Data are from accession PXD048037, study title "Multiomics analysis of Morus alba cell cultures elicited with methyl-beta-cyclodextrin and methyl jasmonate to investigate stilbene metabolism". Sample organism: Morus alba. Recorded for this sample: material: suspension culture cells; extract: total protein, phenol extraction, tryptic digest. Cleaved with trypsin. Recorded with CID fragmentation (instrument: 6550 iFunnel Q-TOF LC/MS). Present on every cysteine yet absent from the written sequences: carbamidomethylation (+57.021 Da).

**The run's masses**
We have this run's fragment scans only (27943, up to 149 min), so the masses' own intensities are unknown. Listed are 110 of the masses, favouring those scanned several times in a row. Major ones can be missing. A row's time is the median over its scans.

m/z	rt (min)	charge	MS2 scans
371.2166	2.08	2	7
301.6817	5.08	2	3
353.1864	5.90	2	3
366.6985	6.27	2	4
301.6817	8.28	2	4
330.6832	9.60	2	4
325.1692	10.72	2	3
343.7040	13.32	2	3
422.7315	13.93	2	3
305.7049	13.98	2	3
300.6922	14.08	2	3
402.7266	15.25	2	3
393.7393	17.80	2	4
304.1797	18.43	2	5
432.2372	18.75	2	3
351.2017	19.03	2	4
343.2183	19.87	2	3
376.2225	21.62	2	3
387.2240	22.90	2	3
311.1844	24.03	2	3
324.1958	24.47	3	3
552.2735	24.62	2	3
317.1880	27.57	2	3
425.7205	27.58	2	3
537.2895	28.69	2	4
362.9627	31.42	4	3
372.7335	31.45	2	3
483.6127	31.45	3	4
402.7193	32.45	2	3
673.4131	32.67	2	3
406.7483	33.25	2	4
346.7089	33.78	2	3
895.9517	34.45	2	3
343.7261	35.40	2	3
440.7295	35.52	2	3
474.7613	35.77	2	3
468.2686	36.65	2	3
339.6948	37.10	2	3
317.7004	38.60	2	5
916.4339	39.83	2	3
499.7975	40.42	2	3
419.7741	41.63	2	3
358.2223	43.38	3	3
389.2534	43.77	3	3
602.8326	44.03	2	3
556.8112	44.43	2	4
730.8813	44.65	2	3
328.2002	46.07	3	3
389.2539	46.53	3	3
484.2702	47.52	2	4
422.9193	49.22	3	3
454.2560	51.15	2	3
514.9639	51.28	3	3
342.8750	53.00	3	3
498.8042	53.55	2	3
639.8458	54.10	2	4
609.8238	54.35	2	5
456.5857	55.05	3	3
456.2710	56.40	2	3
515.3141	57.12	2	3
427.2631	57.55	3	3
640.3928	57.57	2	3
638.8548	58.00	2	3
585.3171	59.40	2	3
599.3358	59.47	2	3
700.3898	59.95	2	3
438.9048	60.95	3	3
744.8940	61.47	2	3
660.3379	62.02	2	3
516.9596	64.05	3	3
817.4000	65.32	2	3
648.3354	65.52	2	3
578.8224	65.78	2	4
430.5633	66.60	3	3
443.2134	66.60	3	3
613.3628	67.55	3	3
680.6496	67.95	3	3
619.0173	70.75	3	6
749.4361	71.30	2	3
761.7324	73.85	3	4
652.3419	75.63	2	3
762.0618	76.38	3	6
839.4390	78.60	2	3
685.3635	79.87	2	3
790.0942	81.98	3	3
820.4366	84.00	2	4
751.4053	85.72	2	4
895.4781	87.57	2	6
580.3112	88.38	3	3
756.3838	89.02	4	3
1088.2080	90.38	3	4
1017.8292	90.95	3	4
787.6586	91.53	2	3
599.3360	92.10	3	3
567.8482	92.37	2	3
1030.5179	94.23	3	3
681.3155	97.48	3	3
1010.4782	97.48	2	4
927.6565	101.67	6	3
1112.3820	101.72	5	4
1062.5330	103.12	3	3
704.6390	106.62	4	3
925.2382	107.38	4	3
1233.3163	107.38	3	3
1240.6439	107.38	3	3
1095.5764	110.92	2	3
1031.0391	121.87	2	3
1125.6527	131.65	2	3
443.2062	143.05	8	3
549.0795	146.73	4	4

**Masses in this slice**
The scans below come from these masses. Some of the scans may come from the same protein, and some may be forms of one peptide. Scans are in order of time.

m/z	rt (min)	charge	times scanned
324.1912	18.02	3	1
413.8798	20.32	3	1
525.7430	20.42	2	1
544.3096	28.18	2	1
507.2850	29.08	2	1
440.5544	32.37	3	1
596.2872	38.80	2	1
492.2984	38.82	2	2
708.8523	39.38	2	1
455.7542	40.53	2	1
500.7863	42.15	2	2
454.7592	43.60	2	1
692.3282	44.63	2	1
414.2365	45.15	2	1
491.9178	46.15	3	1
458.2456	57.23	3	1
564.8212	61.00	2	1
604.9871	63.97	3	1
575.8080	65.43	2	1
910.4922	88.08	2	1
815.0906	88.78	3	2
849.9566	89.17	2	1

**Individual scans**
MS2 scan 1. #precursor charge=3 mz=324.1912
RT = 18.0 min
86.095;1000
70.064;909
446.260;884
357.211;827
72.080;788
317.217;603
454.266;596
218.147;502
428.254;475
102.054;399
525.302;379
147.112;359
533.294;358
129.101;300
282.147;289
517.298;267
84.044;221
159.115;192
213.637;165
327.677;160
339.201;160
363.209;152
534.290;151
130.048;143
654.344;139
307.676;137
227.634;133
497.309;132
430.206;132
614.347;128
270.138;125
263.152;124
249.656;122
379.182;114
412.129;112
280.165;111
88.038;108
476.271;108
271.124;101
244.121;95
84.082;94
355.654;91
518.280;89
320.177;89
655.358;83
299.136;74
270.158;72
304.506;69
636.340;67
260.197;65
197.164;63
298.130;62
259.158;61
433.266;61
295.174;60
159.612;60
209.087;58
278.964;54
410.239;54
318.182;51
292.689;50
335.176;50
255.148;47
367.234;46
Ion assignments: y1+ at 147.11, y2+ at 218.15, y3+ at 317.22, y3++ at 159.12, y4+ at 446.26, y5+ at 517.30, y6+ at 614.35, y6++ at 307.68, b3+ at 357.21, b4+ at 454.27, b4++ at 227.63, b5+ at 525.30, b5++ at 263.15, b6+ at 654.34, b6++ at 327.68, y1-H2O+ at 129.10, y4-H2O+ at 428.25, b3-H2O+ at 339.20, b6-H2O+ at 636.34, a1+ at 88.04, a5+ at 497.31, parent-H2O+++ at 318.18, imm(P) at 70.06, imm(V) at 72.08, imm(E-H2O) at 84.04, imm(L/I) at 86.10, imm(E) at 102.05
ID: DKIPAEVAK [high]
Protein: Heat shock 70 kDa protein, mitochondrial (L484_014800, W9SKK5, Morus notabilis)

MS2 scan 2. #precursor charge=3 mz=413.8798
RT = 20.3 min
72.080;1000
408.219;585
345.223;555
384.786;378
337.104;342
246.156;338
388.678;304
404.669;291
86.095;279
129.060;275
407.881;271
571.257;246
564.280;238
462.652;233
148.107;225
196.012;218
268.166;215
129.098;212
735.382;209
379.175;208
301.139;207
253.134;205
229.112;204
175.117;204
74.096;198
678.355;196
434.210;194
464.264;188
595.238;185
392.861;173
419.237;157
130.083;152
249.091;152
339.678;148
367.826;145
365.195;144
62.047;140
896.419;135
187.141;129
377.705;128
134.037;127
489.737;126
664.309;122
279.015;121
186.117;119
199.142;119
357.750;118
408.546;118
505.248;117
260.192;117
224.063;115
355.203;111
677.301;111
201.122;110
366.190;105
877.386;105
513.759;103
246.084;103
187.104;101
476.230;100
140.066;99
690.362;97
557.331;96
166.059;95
Ion assignments: y1+ at 175.12, y2+ at 246.16, y3+ at 345.22, y4+ at 505.25, y4++ at 253.13, y6+ at 677.30, b3+ at 365.20, b4+ at 464.26, b6+ at 678.36, b6++ at 339.68, b7+ at 735.38, b8-H2O+ at 877.39, parent-H2O+++ at 407.88, imm(V) at 72.08, imm(L/I) at 86.10
ID: LNHVVDGCVAR [high]
Protein: Cysteine synthase (L484_006184, W9QVD8, Morus notabilis)

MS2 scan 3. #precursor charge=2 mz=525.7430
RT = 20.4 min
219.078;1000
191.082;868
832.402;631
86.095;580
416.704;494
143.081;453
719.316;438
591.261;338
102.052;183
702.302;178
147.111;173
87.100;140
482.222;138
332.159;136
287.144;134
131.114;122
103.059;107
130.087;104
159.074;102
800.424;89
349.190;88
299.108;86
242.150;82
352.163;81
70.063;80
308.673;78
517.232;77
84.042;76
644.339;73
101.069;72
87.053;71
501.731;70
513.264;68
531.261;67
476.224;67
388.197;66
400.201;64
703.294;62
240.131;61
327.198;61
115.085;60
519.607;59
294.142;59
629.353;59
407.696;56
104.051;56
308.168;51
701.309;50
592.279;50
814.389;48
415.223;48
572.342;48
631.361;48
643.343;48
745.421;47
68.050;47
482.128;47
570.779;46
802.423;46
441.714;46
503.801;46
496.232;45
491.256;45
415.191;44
Ion assignments: y1+ at 147.11, y4+ at 476.22, y5+ at 591.26, y6+ at 719.32, y7+ at 832.40, y7++ at 416.70, y8++ at 482.22, b2+ at 219.08, b3+ at 332.16, y1-NH3+ at 130.09, y6-H2O+ at 701.31, y6-NH3+ at 702.30, y7-H2O+ at 814.39, y7-H2O++ at 407.70, a2+ at 191.08, parent-NH3++ at 517.23, IQ internal at 242.15, imm(L/I) at 86.10, imm(Q) at 101.07, imm(M) at 104.05, imm(L/I) iso1 at 87.10
ID: SMIQDAEEK [high]
Protein: Cysteine synthase (L484_006184, W9QVD8, Morus notabilis)

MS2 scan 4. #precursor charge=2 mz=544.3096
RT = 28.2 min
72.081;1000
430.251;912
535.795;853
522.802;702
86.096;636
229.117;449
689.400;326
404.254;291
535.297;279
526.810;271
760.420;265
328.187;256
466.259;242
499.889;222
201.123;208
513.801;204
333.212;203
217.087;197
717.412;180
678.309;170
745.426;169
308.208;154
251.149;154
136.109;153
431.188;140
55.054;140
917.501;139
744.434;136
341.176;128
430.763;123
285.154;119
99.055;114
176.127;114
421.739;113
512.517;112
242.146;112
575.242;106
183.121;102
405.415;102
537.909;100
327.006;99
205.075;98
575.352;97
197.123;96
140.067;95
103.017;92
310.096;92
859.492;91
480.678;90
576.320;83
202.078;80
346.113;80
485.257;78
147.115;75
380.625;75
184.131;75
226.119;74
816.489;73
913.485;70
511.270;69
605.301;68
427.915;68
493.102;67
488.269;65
Ion assignments: y1+ at 147.12, y3+ at 333.21, y4+ at 404.25, y5+ at 575.35, y6+ at 689.40, y7+ at 760.42, y8+ at 859.49, y8++ at 430.25, b2+ at 229.12, b3+ at 328.19, y8-NH3++ at 421.74, a2+ at 201.12, parent-H2O++ at 535.30, parent-NH3++ at 535.80, VAN internal at 285.15, imm(V) at 72.08, imm(L/I) at 86.10
ID: LDVANK[+43.0058]AVSK [fairly high]
Protein: Heat shock 70 kDa protein, mitochondrial (L484_014800, W9SKK5, Morus notabilis)

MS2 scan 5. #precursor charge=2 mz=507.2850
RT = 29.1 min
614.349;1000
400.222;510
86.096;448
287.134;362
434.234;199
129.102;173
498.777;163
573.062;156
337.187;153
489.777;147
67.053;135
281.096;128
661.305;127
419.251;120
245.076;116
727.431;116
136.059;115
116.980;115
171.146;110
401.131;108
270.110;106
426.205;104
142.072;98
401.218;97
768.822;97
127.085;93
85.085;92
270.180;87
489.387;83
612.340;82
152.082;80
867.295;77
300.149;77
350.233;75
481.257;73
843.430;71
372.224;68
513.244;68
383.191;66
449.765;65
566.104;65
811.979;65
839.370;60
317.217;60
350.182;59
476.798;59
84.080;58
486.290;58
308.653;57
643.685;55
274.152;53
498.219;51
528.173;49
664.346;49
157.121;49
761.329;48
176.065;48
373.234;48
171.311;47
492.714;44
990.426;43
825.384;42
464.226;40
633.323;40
Compared with scan 1, this peptide measures about 43.00 Da heavier. Shared peaks include scan 1's y3+ and y6+. Shifted by that mass: scan 1's b3+ to 400.22.
Ion assignments: y3+ at 317.22, y6+ at 614.35, y7+ at 727.43, y8++ at 449.77, b2+ at 287.13, b3+ at 400.22, b8++ at 434.23, y1-H2O+ at 129.10, b2-NH3+ at 270.11, b3-NH3+ at 383.19, a3+ at 372.22, imm(K-NH3) at 84.08, imm(L/I) at 86.10
ID: DK[+43.0058]IPAEVAK [medium]; or [+43.0058]-DKIPAEVAK [very low]
Protein: Heat shock 70 kDa protein, mitochondrial (L484_014800, W9SKK5, Morus notabilis)

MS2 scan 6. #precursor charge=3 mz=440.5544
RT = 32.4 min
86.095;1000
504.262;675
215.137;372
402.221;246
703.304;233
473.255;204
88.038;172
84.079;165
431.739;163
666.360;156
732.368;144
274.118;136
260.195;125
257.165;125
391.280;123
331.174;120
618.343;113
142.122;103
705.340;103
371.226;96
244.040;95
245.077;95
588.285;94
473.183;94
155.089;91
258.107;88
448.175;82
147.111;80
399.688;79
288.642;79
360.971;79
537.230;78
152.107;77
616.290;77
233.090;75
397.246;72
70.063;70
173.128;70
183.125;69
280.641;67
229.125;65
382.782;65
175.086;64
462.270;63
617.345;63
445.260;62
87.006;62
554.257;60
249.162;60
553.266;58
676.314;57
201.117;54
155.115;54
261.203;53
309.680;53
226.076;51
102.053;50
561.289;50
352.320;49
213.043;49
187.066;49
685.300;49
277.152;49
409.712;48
Ion assignments: y1+ at 147.11, y2+ at 260.20, y4+ at 504.26, y5+ at 617.35, y6+ at 732.37, b3+ at 331.17, b4+ at 402.22, b5+ at 473.26, b6+ at 588.29, b7+ at 703.30, y3-H2O+ at 371.23, b7-H2O+ at 685.30, b8-H2O++ at 399.69, DE internal at 245.08, AAD internal at 258.11, AMA internal at 274.12, DIDE internal at 473.18, imm(K-NH3) at 84.08, imm(L/I) at 86.10, imm(D) at 88.04, imm(E) at 102.05
ID: KAMAADDIDEIK [high]
Protein: Heat shock 70 kDa protein, mitochondrial (L484_014800, W9SKK5, Morus notabilis)

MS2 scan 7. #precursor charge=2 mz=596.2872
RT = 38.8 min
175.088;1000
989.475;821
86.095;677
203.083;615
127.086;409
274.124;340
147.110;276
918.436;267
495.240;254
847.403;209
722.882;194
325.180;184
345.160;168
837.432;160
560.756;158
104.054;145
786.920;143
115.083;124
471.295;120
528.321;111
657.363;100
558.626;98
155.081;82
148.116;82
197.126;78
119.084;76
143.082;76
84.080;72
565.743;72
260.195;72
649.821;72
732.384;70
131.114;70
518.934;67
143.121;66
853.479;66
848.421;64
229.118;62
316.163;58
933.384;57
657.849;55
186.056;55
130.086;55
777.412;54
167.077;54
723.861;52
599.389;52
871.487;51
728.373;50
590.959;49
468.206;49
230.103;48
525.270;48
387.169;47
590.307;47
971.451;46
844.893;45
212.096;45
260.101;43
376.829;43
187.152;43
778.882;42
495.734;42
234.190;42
Compared with scan 6, the neutral mass is about 128.08 Da lighter. Recurring here: that scan's y1+, y2+ and y6+.
Ion assignments: y1+ at 147.11, y2+ at 260.20, y6+ at 732.38, y7+ at 847.40, y8+ at 918.44, y9+ at 989.48, y9++ at 495.24, y10++ at 560.76, b2+ at 203.08, b3+ at 274.12, b4+ at 345.16, y1-NH3+ at 130.09, y9-H2O+ at 971.45, a2+ at 175.09, AA internal at 143.08, DI internal at 229.12, imm(K-NH3) at 84.08, imm(L/I) at 86.10, imm(M) at 104.05
ID: AMAADDIDEIK [fairly high]
Protein: Heat shock 70 kDa protein, mitochondrial (L484_014800, W9SKK5, Morus notabilis)

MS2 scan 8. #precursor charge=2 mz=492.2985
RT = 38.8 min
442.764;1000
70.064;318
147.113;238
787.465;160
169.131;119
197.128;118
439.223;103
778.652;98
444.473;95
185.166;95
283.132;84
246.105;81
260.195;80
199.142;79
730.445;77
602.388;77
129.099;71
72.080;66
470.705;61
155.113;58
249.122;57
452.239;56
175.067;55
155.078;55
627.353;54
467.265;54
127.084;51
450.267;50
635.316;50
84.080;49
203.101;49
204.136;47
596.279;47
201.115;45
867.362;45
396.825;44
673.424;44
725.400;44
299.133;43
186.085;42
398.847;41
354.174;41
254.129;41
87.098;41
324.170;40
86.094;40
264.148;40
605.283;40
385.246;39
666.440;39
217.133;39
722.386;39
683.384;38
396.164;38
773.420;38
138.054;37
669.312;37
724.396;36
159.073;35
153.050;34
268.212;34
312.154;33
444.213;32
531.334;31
Ion assignments: y1+ at 147.11, y2+ at 260.20, y6+ at 602.39, y7+ at 673.42, y8+ at 730.45, y9+ at 787.47, y10++ at 442.76, b2+ at 197.13, b9+ at 724.40, a2+ at 169.13, GGA internal at 186.09, PGGAA internal at 354.17, SALI internal at 385.25, imm(P) at 70.06, imm(V) at 72.08, imm(K-NH3) at 84.08, imm(L/I) at 86.09
ID: VPGGAASALIK [high]
Protein: Prohibitin (L484_010535, W9R5K3, Morus notabilis)

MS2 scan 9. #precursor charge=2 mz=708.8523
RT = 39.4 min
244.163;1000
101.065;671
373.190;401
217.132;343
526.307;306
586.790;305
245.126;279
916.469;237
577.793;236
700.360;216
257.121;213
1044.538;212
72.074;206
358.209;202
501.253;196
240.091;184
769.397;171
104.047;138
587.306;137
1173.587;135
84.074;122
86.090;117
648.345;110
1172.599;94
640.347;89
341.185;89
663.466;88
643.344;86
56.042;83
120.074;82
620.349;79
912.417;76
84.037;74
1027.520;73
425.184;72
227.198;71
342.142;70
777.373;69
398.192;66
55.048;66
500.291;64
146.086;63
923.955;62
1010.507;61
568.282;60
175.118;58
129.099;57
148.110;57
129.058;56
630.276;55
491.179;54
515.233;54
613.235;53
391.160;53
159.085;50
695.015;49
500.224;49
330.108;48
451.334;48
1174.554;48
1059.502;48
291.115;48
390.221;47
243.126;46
Ion assignments: y2+ at 244.16, y3+ at 358.21, y5+ at 526.31, y6+ at 640.35, y7+ at 769.40, y8+ at 916.47, y9+ at 1044.54, y10+ at 1172.60, y10++ at 586.79, y11++ at 643.34, b3+ at 373.19, b4+ at 501.25, b6+ at 777.37, b9+ at 1059.50, y3-NH3+ at 341.19, y10-H2O++ at 577.79
ID: MLQQFENPANPK [high]
Protein: Cysteine synthase (L484_006184, W9QVD8, Morus notabilis)

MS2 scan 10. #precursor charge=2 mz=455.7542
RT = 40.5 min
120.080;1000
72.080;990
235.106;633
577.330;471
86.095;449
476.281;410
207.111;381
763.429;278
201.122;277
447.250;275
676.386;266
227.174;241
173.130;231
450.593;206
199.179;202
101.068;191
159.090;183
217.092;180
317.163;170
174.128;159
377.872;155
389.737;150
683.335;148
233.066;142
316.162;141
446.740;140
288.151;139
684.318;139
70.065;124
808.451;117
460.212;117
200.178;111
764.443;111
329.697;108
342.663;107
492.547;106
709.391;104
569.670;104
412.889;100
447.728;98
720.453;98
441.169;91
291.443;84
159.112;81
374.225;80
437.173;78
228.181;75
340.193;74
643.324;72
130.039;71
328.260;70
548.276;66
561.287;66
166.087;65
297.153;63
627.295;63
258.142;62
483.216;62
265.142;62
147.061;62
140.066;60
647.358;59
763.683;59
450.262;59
Ion assignments: y4+ at 476.28, y5+ at 577.33, y6+ at 676.39, y7+ at 763.43, b2+ at 235.11, y6-H2O++ at 329.70, b3-H2O+ at 316.16, a2+ at 207.11, parent-H2O++ at 446.74, VT-CO internal at 173.13, VT internal at 201.12, imm(V) at 72.08, imm(L/I) at 86.10, imm(F) at 120.08
ID: FSVTSTLR [high]
Protein: UBX domain-containing protein 4 (L484_024712, W9RFC9, Morus notabilis)

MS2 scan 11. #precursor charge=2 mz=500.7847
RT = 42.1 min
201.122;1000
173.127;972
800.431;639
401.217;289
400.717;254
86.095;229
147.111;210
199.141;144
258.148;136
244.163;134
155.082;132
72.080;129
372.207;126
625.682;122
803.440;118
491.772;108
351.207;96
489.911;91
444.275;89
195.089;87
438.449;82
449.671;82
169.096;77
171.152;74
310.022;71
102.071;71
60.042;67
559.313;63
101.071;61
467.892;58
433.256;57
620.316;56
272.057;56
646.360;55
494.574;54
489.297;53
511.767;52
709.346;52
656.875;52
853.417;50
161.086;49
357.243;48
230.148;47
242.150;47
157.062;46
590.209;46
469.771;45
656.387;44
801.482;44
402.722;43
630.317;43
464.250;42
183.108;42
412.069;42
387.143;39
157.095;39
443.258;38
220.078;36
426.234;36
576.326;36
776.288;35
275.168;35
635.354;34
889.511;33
Ion assignments: y1+ at 147.11, y2+ at 244.16, y3+ at 357.24, y4+ at 444.28, y6+ at 646.36, y7++ at 372.21, y8+ at 800.43, y8++ at 400.72, b2+ at 201.12, b3+ at 258.15, b5+ at 426.23, b2-H2O+ at 183.11, a2+ at 173.13, a3+ at 230.15, parent-H2O++ at 491.77, GP internal at 155.08, VG internal at 157.10, PA internal at 169.10, imm(V) at 72.08, imm(L/I) at 86.10
ID: TVGPAMSLPK [fairly high]
Protein: Heat shock 70 kDa protein 17 (L484_017703, W9SM97, Morus notabilis)

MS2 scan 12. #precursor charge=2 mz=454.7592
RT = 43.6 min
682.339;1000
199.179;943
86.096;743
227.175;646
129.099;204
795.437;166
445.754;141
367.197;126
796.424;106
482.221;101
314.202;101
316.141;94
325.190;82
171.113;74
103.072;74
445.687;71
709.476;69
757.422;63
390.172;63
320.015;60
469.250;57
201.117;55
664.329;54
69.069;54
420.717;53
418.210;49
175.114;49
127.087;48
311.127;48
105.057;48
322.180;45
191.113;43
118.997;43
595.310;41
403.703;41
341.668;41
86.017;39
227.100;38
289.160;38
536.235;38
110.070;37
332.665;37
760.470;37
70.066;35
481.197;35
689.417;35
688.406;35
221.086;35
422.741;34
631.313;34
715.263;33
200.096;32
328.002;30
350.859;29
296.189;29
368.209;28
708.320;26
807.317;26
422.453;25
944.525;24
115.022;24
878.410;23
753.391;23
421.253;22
Ion assignments: y3+ at 367.20, y4+ at 482.22, y5+ at 595.31, y6+ at 682.34, y6++ at 341.67, y7+ at 795.44, b2+ at 227.18, b3+ at 314.20, y6-H2O+ at 664.33, y6-H2O++ at 332.67, a2+ at 199.18, parent-H2O++ at 445.75, imm(L/I) at 86.10
ID: ILSLDYGK [high]
Protein: Putative G3BP-like protein (L484_007006, W9RMT3, Morus notabilis)

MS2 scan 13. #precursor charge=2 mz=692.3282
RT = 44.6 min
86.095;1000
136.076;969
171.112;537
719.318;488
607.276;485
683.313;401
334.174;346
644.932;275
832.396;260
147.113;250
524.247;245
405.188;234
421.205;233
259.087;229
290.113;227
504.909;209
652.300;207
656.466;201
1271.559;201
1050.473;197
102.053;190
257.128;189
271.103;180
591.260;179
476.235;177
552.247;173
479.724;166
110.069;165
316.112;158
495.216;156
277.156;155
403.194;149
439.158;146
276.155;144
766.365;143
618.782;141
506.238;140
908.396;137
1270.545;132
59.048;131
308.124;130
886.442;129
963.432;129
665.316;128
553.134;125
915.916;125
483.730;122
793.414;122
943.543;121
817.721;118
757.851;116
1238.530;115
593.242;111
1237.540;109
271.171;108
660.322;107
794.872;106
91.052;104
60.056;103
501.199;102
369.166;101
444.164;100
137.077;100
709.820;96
Relative to scan 3, the neutral mass is about 333.17 Da heavier. The peaks in common include scan 3's y1+, y4+, y5+, y6+ and y7+. Moved by the same mass: that scan's b2+ to 552.25 (b5+ here).
Ion assignments: y1+ at 147.11, y2+ at 276.16, y4+ at 476.24, y5+ at 591.26, y6+ at 719.32, y7+ at 832.40, y8+ at 963.43, y9+ at 1050.47, y10++ at 607.28, y11+ at 1270.55, b2+ at 171.11, b3+ at 334.17, b4+ at 421.21, b5+ at 552.25, b11+ at 1237.54, b4-H2O+ at 403.19, parent-H2O++ at 683.31, GYS-H2O internal at 290.11, GYS internal at 308.12, DAE internal at 316.11, imm(L/I) at 86.10, imm(E) at 102.05, imm(Y) at 136.08, imm(Y) iso1 at 137.08, y11+ iso1 at 1271.56
ID: IGYSMIQDAEEK [high]
Protein: Cysteine synthase (L484_006184, W9QVD8, Morus notabilis)

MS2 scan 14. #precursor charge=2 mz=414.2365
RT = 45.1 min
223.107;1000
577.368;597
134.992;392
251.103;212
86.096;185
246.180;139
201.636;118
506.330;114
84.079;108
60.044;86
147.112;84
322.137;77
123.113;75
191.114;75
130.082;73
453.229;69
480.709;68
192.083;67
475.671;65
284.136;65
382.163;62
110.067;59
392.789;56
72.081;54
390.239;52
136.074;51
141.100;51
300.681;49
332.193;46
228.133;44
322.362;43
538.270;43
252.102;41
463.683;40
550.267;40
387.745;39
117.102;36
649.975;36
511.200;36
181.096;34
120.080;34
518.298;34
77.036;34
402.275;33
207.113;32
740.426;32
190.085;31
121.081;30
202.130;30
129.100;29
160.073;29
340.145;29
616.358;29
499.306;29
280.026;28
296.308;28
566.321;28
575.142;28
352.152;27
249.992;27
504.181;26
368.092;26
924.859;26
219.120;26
Ion assignments: y1+ at 147.11, y2+ at 246.18, y4+ at 506.33, y5+ at 577.37, y6+ at 740.43, b2+ at 251.10, b3+ at 322.14, y1-H2O+ at 129.10, a1+ at 60.04, a2+ at 223.11, AFI internal at 332.19, imm(V) at 72.08, imm(K-NH3) at 84.08, imm(L/I) at 86.10, imm(F) at 120.08, imm(Y) at 136.07
ID: SYAFIVK [high]
Protein: Putative G3BP-like protein (L484_007006, W9RMT3, Morus notabilis)

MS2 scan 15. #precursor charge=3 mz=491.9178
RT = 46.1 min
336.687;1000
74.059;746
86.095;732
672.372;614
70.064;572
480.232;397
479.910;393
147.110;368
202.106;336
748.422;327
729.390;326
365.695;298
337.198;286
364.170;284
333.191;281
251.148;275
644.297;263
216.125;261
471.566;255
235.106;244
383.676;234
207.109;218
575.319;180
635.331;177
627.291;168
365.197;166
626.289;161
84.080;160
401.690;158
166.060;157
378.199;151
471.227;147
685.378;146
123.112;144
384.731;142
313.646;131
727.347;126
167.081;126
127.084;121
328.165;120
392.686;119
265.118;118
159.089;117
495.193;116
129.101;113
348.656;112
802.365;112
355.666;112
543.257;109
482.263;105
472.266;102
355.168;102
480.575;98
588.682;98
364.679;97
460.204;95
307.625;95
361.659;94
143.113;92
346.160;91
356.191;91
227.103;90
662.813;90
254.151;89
Ion assignments: y1+ at 147.11, y1++ at 74.06, y2+ at 333.19, y4+ at 575.32, y5+ at 672.37, y5++ at 336.69, y6+ at 729.39, y6++ at 365.20, b2+ at 251.15, b4+ at 543.26, b5+ at 644.30, b7+ at 802.37, b7++ at 401.69, y1-H2O+ at 129.10, y6-H2O++ at 356.19, b5-H2O+ at 626.29, b5-H2O++ at 313.65, b6-H2O+ at 727.35, b6-H2O++ at 364.17, b7-H2O++ at 392.69, PE internal at 227.10, imm(P) at 70.06, imm(K-NH3) at 84.08, imm(L/I) at 86.10, imm(W) at 159.09
ID: IHYETTGPEIWK [high]
Protein: Cysteine synthase (L484_006184, W9QVD8, Morus notabilis)

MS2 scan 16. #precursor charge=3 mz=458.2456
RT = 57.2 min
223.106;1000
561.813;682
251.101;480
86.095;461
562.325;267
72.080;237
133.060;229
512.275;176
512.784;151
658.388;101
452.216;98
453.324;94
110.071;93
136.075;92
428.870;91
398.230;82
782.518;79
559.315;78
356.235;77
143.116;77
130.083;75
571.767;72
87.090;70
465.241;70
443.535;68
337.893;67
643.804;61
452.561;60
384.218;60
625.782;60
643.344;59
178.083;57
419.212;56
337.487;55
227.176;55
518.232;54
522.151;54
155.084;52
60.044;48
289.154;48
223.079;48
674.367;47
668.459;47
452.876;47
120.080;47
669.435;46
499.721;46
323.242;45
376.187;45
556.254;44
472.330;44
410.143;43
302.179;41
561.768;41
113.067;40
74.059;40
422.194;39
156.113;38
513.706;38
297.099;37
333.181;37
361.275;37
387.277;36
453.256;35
Ion assignments: y3+ at 387.28, y5+ at 559.32, y6+ at 658.39, y7++ at 398.23, y9++ at 512.28, y10++ at 561.81, y11++ at 643.34, b2+ at 251.10, a1+ at 60.04, a2+ at 223.11, parent-NH3+++ at 452.56, VDLH internal at 465.24, imm(V) at 72.08, imm(L/I) at 86.10, imm(H) at 110.07, imm(Y) at 136.08
ID: SYVDLHVGDVIR [high]
Protein: FHA domain-containing protein (L484_018146, W9RK47, Morus notabilis)

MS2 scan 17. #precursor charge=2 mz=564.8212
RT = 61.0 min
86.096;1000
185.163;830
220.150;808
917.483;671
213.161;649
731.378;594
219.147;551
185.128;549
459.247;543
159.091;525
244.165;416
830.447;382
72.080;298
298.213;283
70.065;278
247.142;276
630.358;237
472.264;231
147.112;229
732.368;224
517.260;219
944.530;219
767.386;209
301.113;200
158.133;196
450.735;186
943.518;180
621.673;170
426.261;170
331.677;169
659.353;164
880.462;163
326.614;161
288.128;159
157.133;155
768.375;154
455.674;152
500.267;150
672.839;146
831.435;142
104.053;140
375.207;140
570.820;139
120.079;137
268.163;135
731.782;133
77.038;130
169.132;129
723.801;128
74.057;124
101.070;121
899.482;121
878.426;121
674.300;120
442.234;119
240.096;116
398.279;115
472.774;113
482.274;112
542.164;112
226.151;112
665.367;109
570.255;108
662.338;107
Ion assignments: y1+ at 147.11, y2+ at 244.17, y3+ at 375.21, y6+ at 732.37, y7+ at 831.44, y8+ at 944.53, b2+ at 185.13, b3+ at 298.21, a2+ at 157.13, imm(P) at 70.07, imm(V) at 72.08, imm(L/I) at 86.10, imm(M) at 104.05
ID: LALVQ[+0.9840]VEMPK [low]; or LALVQVEMPK via the M+1 peak [very low]
Protein: MOSC domain-containing protein 2 (L484_011558, W9RLB8, Morus notabilis)

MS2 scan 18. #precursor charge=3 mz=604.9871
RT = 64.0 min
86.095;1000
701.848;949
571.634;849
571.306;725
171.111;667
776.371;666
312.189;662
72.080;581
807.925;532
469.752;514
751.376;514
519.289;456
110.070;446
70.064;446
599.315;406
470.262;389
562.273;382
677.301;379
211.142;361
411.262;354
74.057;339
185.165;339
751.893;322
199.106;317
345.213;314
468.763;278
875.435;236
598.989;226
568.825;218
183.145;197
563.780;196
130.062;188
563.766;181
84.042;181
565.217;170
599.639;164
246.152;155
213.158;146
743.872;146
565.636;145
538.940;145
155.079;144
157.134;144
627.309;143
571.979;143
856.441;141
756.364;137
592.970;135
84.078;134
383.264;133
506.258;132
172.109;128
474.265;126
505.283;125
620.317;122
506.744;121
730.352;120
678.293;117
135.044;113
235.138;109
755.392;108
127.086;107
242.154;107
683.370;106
Ion assignments: y2+ at 246.15, y5+ at 562.27, y6+ at 677.30, y7+ at 776.37, y8+ at 875.44, y9++ at 506.74, y10++ at 563.78, y11++ at 620.32, y12++ at 701.85, y13++ at 751.38, y14++ at 807.93, y15++ at 856.44, b2+ at 199.11, b3+ at 312.19, b4+ at 411.26, b8++ at 469.75, b9++ at 519.29, b10++ at 568.83, a2+ at 171.11, a4+ at 383.26, parent-H2O+++ at 598.99, parent-NH3+++ at 599.32, LV-CO internal at 185.17, PL internal at 211.14, LV internal at 213.16, imm(P) at 70.06, imm(V) at 72.08, imm(L/I) at 86.10, imm(H) at 110.07
ID: TPLVYLNHVVDGCVAR [high]
Protein: Cysteine synthase (L484_006184, W9QVD8, Morus notabilis)

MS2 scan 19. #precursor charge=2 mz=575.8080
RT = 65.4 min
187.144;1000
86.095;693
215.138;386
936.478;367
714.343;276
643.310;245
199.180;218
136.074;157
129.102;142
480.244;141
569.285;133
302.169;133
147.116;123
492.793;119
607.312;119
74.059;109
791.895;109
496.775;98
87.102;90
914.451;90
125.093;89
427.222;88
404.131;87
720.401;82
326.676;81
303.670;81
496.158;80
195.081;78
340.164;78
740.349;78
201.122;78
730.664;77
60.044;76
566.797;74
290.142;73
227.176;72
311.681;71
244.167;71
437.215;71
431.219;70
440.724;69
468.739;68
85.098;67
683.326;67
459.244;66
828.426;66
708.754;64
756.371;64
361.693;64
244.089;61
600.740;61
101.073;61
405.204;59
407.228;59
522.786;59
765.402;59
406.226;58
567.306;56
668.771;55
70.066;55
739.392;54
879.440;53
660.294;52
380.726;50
Ion assignments: y2+ at 290.14, y3+ at 437.22, y5+ at 607.31, y6+ at 720.40, y8+ at 936.48, y8++ at 468.74, b2+ at 215.14, b3+ at 302.17, b4+ at 431.22, a1+ at 74.06, a2+ at 187.14, parent-H2O++ at 566.80, parent-NH3++ at 567.31, LS internal at 201.12, imm(S) at 60.04, imm(L/I) at 86.10
ID: TLSELGLFDR [fairly high]
Protein: UBX domain-containing protein 4 (L484_024712, W9RFC9, Morus notabilis)
Apparently also in the isolation window: IINEPTAASLAYGFEK [z=3] - b2+ at 227.18, y4+ at 480.24, y5+ at 643.31, y6+ at 714.34, b7+ at 739.39

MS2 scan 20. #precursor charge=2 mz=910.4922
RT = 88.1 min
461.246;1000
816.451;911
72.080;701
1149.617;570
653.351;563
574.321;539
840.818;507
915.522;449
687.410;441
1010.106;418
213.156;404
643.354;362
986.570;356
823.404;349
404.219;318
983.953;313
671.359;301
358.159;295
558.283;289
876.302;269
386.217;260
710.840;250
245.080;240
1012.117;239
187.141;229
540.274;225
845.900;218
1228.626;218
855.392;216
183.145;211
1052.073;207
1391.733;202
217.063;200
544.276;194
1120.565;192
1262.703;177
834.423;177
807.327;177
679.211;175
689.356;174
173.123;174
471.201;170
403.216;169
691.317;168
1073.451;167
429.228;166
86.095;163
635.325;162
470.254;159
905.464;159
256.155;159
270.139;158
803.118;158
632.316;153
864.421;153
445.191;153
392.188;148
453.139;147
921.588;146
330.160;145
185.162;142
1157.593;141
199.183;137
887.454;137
Ion assignments: y4+ at 404.22, y5+ at 461.25, y6+ at 574.32, y7+ at 687.41, y8+ at 816.45, y9+ at 915.52, y10+ at 986.57, y11+ at 1149.62, y12+ at 1262.70, y13+ at 1391.73, b4+ at 429.23, b5+ at 558.28, b6+ at 671.36, b7+ at 834.42, b8+ at 905.46, y4-H2O+ at 386.22, b5-H2O+ at 540.27, b6-H2O+ at 653.35, b8-H2O+ at 887.45, b11-H2O+ at 1228.63, a2+ at 187.14, DEI internal at 358.16, TVDE internal at 445.19, imm(V) at 72.08, imm(L/I) at 86.10
ID: LTVDEIYAVELIGGATR [high]
Protein: Heat shock 70 kDa protein 17 (L484_017703, W9SM97, Morus notabilis)

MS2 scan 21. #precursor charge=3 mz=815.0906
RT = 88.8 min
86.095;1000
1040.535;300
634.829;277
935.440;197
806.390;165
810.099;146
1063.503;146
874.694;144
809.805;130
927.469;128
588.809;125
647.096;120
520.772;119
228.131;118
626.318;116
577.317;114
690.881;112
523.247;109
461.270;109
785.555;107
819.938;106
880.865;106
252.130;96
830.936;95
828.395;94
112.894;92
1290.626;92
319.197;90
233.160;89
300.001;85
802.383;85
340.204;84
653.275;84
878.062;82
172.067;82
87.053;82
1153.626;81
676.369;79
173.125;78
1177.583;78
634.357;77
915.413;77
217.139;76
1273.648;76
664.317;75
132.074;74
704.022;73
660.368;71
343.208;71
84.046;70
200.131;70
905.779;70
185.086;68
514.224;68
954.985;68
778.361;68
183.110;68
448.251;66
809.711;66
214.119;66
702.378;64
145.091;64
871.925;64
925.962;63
Ion assignments: y3+ at 319.20, y8+ at 935.44, y9+ at 1063.50, y10++ at 588.81, y11+ at 1290.63, b8+ at 927.47, b9+ at 1040.54, b9++ at 520.77, b10+ at 1153.63, b10++ at 577.32, b12++ at 690.88, y9-H2O++ at 523.25, imm(L/I) at 86.10
ID: VFLHSDDLLLNLQEMNLETAK [fairly high]
Protein: Prohibitin (L484_010535, W9R5K3, Morus notabilis)

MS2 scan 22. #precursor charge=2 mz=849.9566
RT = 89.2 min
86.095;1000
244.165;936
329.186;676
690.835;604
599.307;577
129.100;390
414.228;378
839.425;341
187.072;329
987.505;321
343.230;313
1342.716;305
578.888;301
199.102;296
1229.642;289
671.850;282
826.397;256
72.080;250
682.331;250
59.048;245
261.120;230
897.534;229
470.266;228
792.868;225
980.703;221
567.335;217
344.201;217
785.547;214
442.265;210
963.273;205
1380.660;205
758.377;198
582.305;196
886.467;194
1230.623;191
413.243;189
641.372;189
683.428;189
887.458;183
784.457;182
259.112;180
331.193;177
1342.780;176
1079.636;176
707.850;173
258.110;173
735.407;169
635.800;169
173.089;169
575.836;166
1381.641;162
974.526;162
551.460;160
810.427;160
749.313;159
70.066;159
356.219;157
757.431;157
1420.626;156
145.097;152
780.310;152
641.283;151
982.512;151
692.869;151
Ion assignments: y2+ at 244.17, y3+ at 343.23, y6+ at 757.43, y7+ at 886.47, y8+ at 987.51, y10+ at 1229.64, y11+ at 1342.72, b2+ at 187.07, b3+ at 258.11, b5+ at 470.27, b6+ at 599.31, a5+ at 442.27, IEI internal at 356.22, imm(P) at 70.07, imm(V) at 72.08, imm(L/I) at 86.10
ID: ADAVIEITEWVEVPK [high]
Protein: Heat shock 70 kDa protein 17 (L484_017703, W9SM97, Morus notabilis)

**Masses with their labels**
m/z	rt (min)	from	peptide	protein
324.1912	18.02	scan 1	DKIPAEVAK	Heat shock 70 kDa protein, mitochondrial (W9SKK5)
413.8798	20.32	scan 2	LNHVVDGCVAR	Cysteine synthase (W9QVD8)
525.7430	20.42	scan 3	SMIQDAEEK	Cysteine synthase (W9QVD8)
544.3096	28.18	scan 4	LDVANK[+43.0058]AVSK	Heat shock 70 kDa protein, mitochondrial (W9SKK5)
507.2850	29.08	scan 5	DK[+43.0058]IPAEVAK (site uncertain)	Heat shock 70 kDa protein, mitochondrial (W9SKK5)
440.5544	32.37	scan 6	KAMAADDIDEIK	Heat shock 70 kDa protein, mitochondrial (W9SKK5)
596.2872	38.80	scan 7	AMAADDIDEIK	Heat shock 70 kDa protein, mitochondrial (W9SKK5)
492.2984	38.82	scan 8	VPGGAASALIK	Prohibitin (W9R5K3)
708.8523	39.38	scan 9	MLQQFENPANPK	Cysteine synthase (W9QVD8)
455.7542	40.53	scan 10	FSVTSTLR	UBX domain-containing protein 4 (W9RFC9)
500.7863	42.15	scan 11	TVGPAMSLPK	Heat shock 70 kDa protein 17 (W9SM97)
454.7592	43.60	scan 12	ILSLDYGK	Putative G3BP-like protein (W9RMT3)
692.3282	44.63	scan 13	IGYSMIQDAEEK	Cysteine synthase (W9QVD8)
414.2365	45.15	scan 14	SYAFIVK	Putative G3BP-like protein (W9RMT3)
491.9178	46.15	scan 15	IHYETTGPEIWK	Cysteine synthase (W9QVD8)
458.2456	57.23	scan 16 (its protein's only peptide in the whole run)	SYVDLHVGDVIR	FHA domain-containing protein (W9RK47) (rests on one peptide)
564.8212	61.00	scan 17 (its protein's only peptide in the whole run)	LALVQ[+0.9840]VEMPK (uncertain)	MOSC domain-containing protein 2 (W9RLB8) (rests on one peptide)
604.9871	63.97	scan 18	TPLVYLNHVVDGCVAR	Cysteine synthase (W9QVD8)
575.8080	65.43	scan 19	TLSELGLFDR	UBX domain-containing protein 4 (W9RFC9)
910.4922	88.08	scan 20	LTVDEIYAVELIGGATR	Heat shock 70 kDa protein 17 (W9SM97)
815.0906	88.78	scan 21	VFLHSDDLLLNLQEMNLETAK	Prohibitin (W9R5K3)
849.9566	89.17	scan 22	ADAVIEITEWVEVPK	Heat shock 70 kDa protein 17 (W9SM97)

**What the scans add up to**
- Scans 1, 4, 5, 6 and 7: 4 peptides of Heat shock 70 kDa protein, mitochondrial (L484_014800, W9SKK5, Morus notabilis). These scans cover residues 593-601, 612-623 and 626-635 of its 669 residues.
- Scans 2, 3, 9, 13, 15 and 18: 6 peptides of Cysteine synthase (L484_006184, W9QVD8, Morus notabilis). These scans cover residues 19-34, 52-63 and 147-170 of its 325 residues.
- Scans 8 and 21: 2 peptides of Prohibitin (L484_010535, W9R5K3, Morus notabilis). These scans cover residues 11-21 and 267-287 of its 288 residues.
- Scans 10 and 19: 2 peptides of UBX domain-containing protein 4 (L484_024712, W9RFC9, Morus notabilis). These scans cover residues 443-450 and 486-495 of its 633 residues.
- Scans 11, 20 and 22: 3 peptides of Heat shock 70 kDa protein 17 (L484_017703, W9SM97, Morus notabilis). These scans cover residues 364-380, 541-555 and 631-640 of its 878 residues.
- Scans 12 and 14: 2 peptides of Putative G3BP-like protein (L484_007006, W9RMT3, Morus notabilis). These scans cover residues 69-76 and 229-235 of its 466 residues.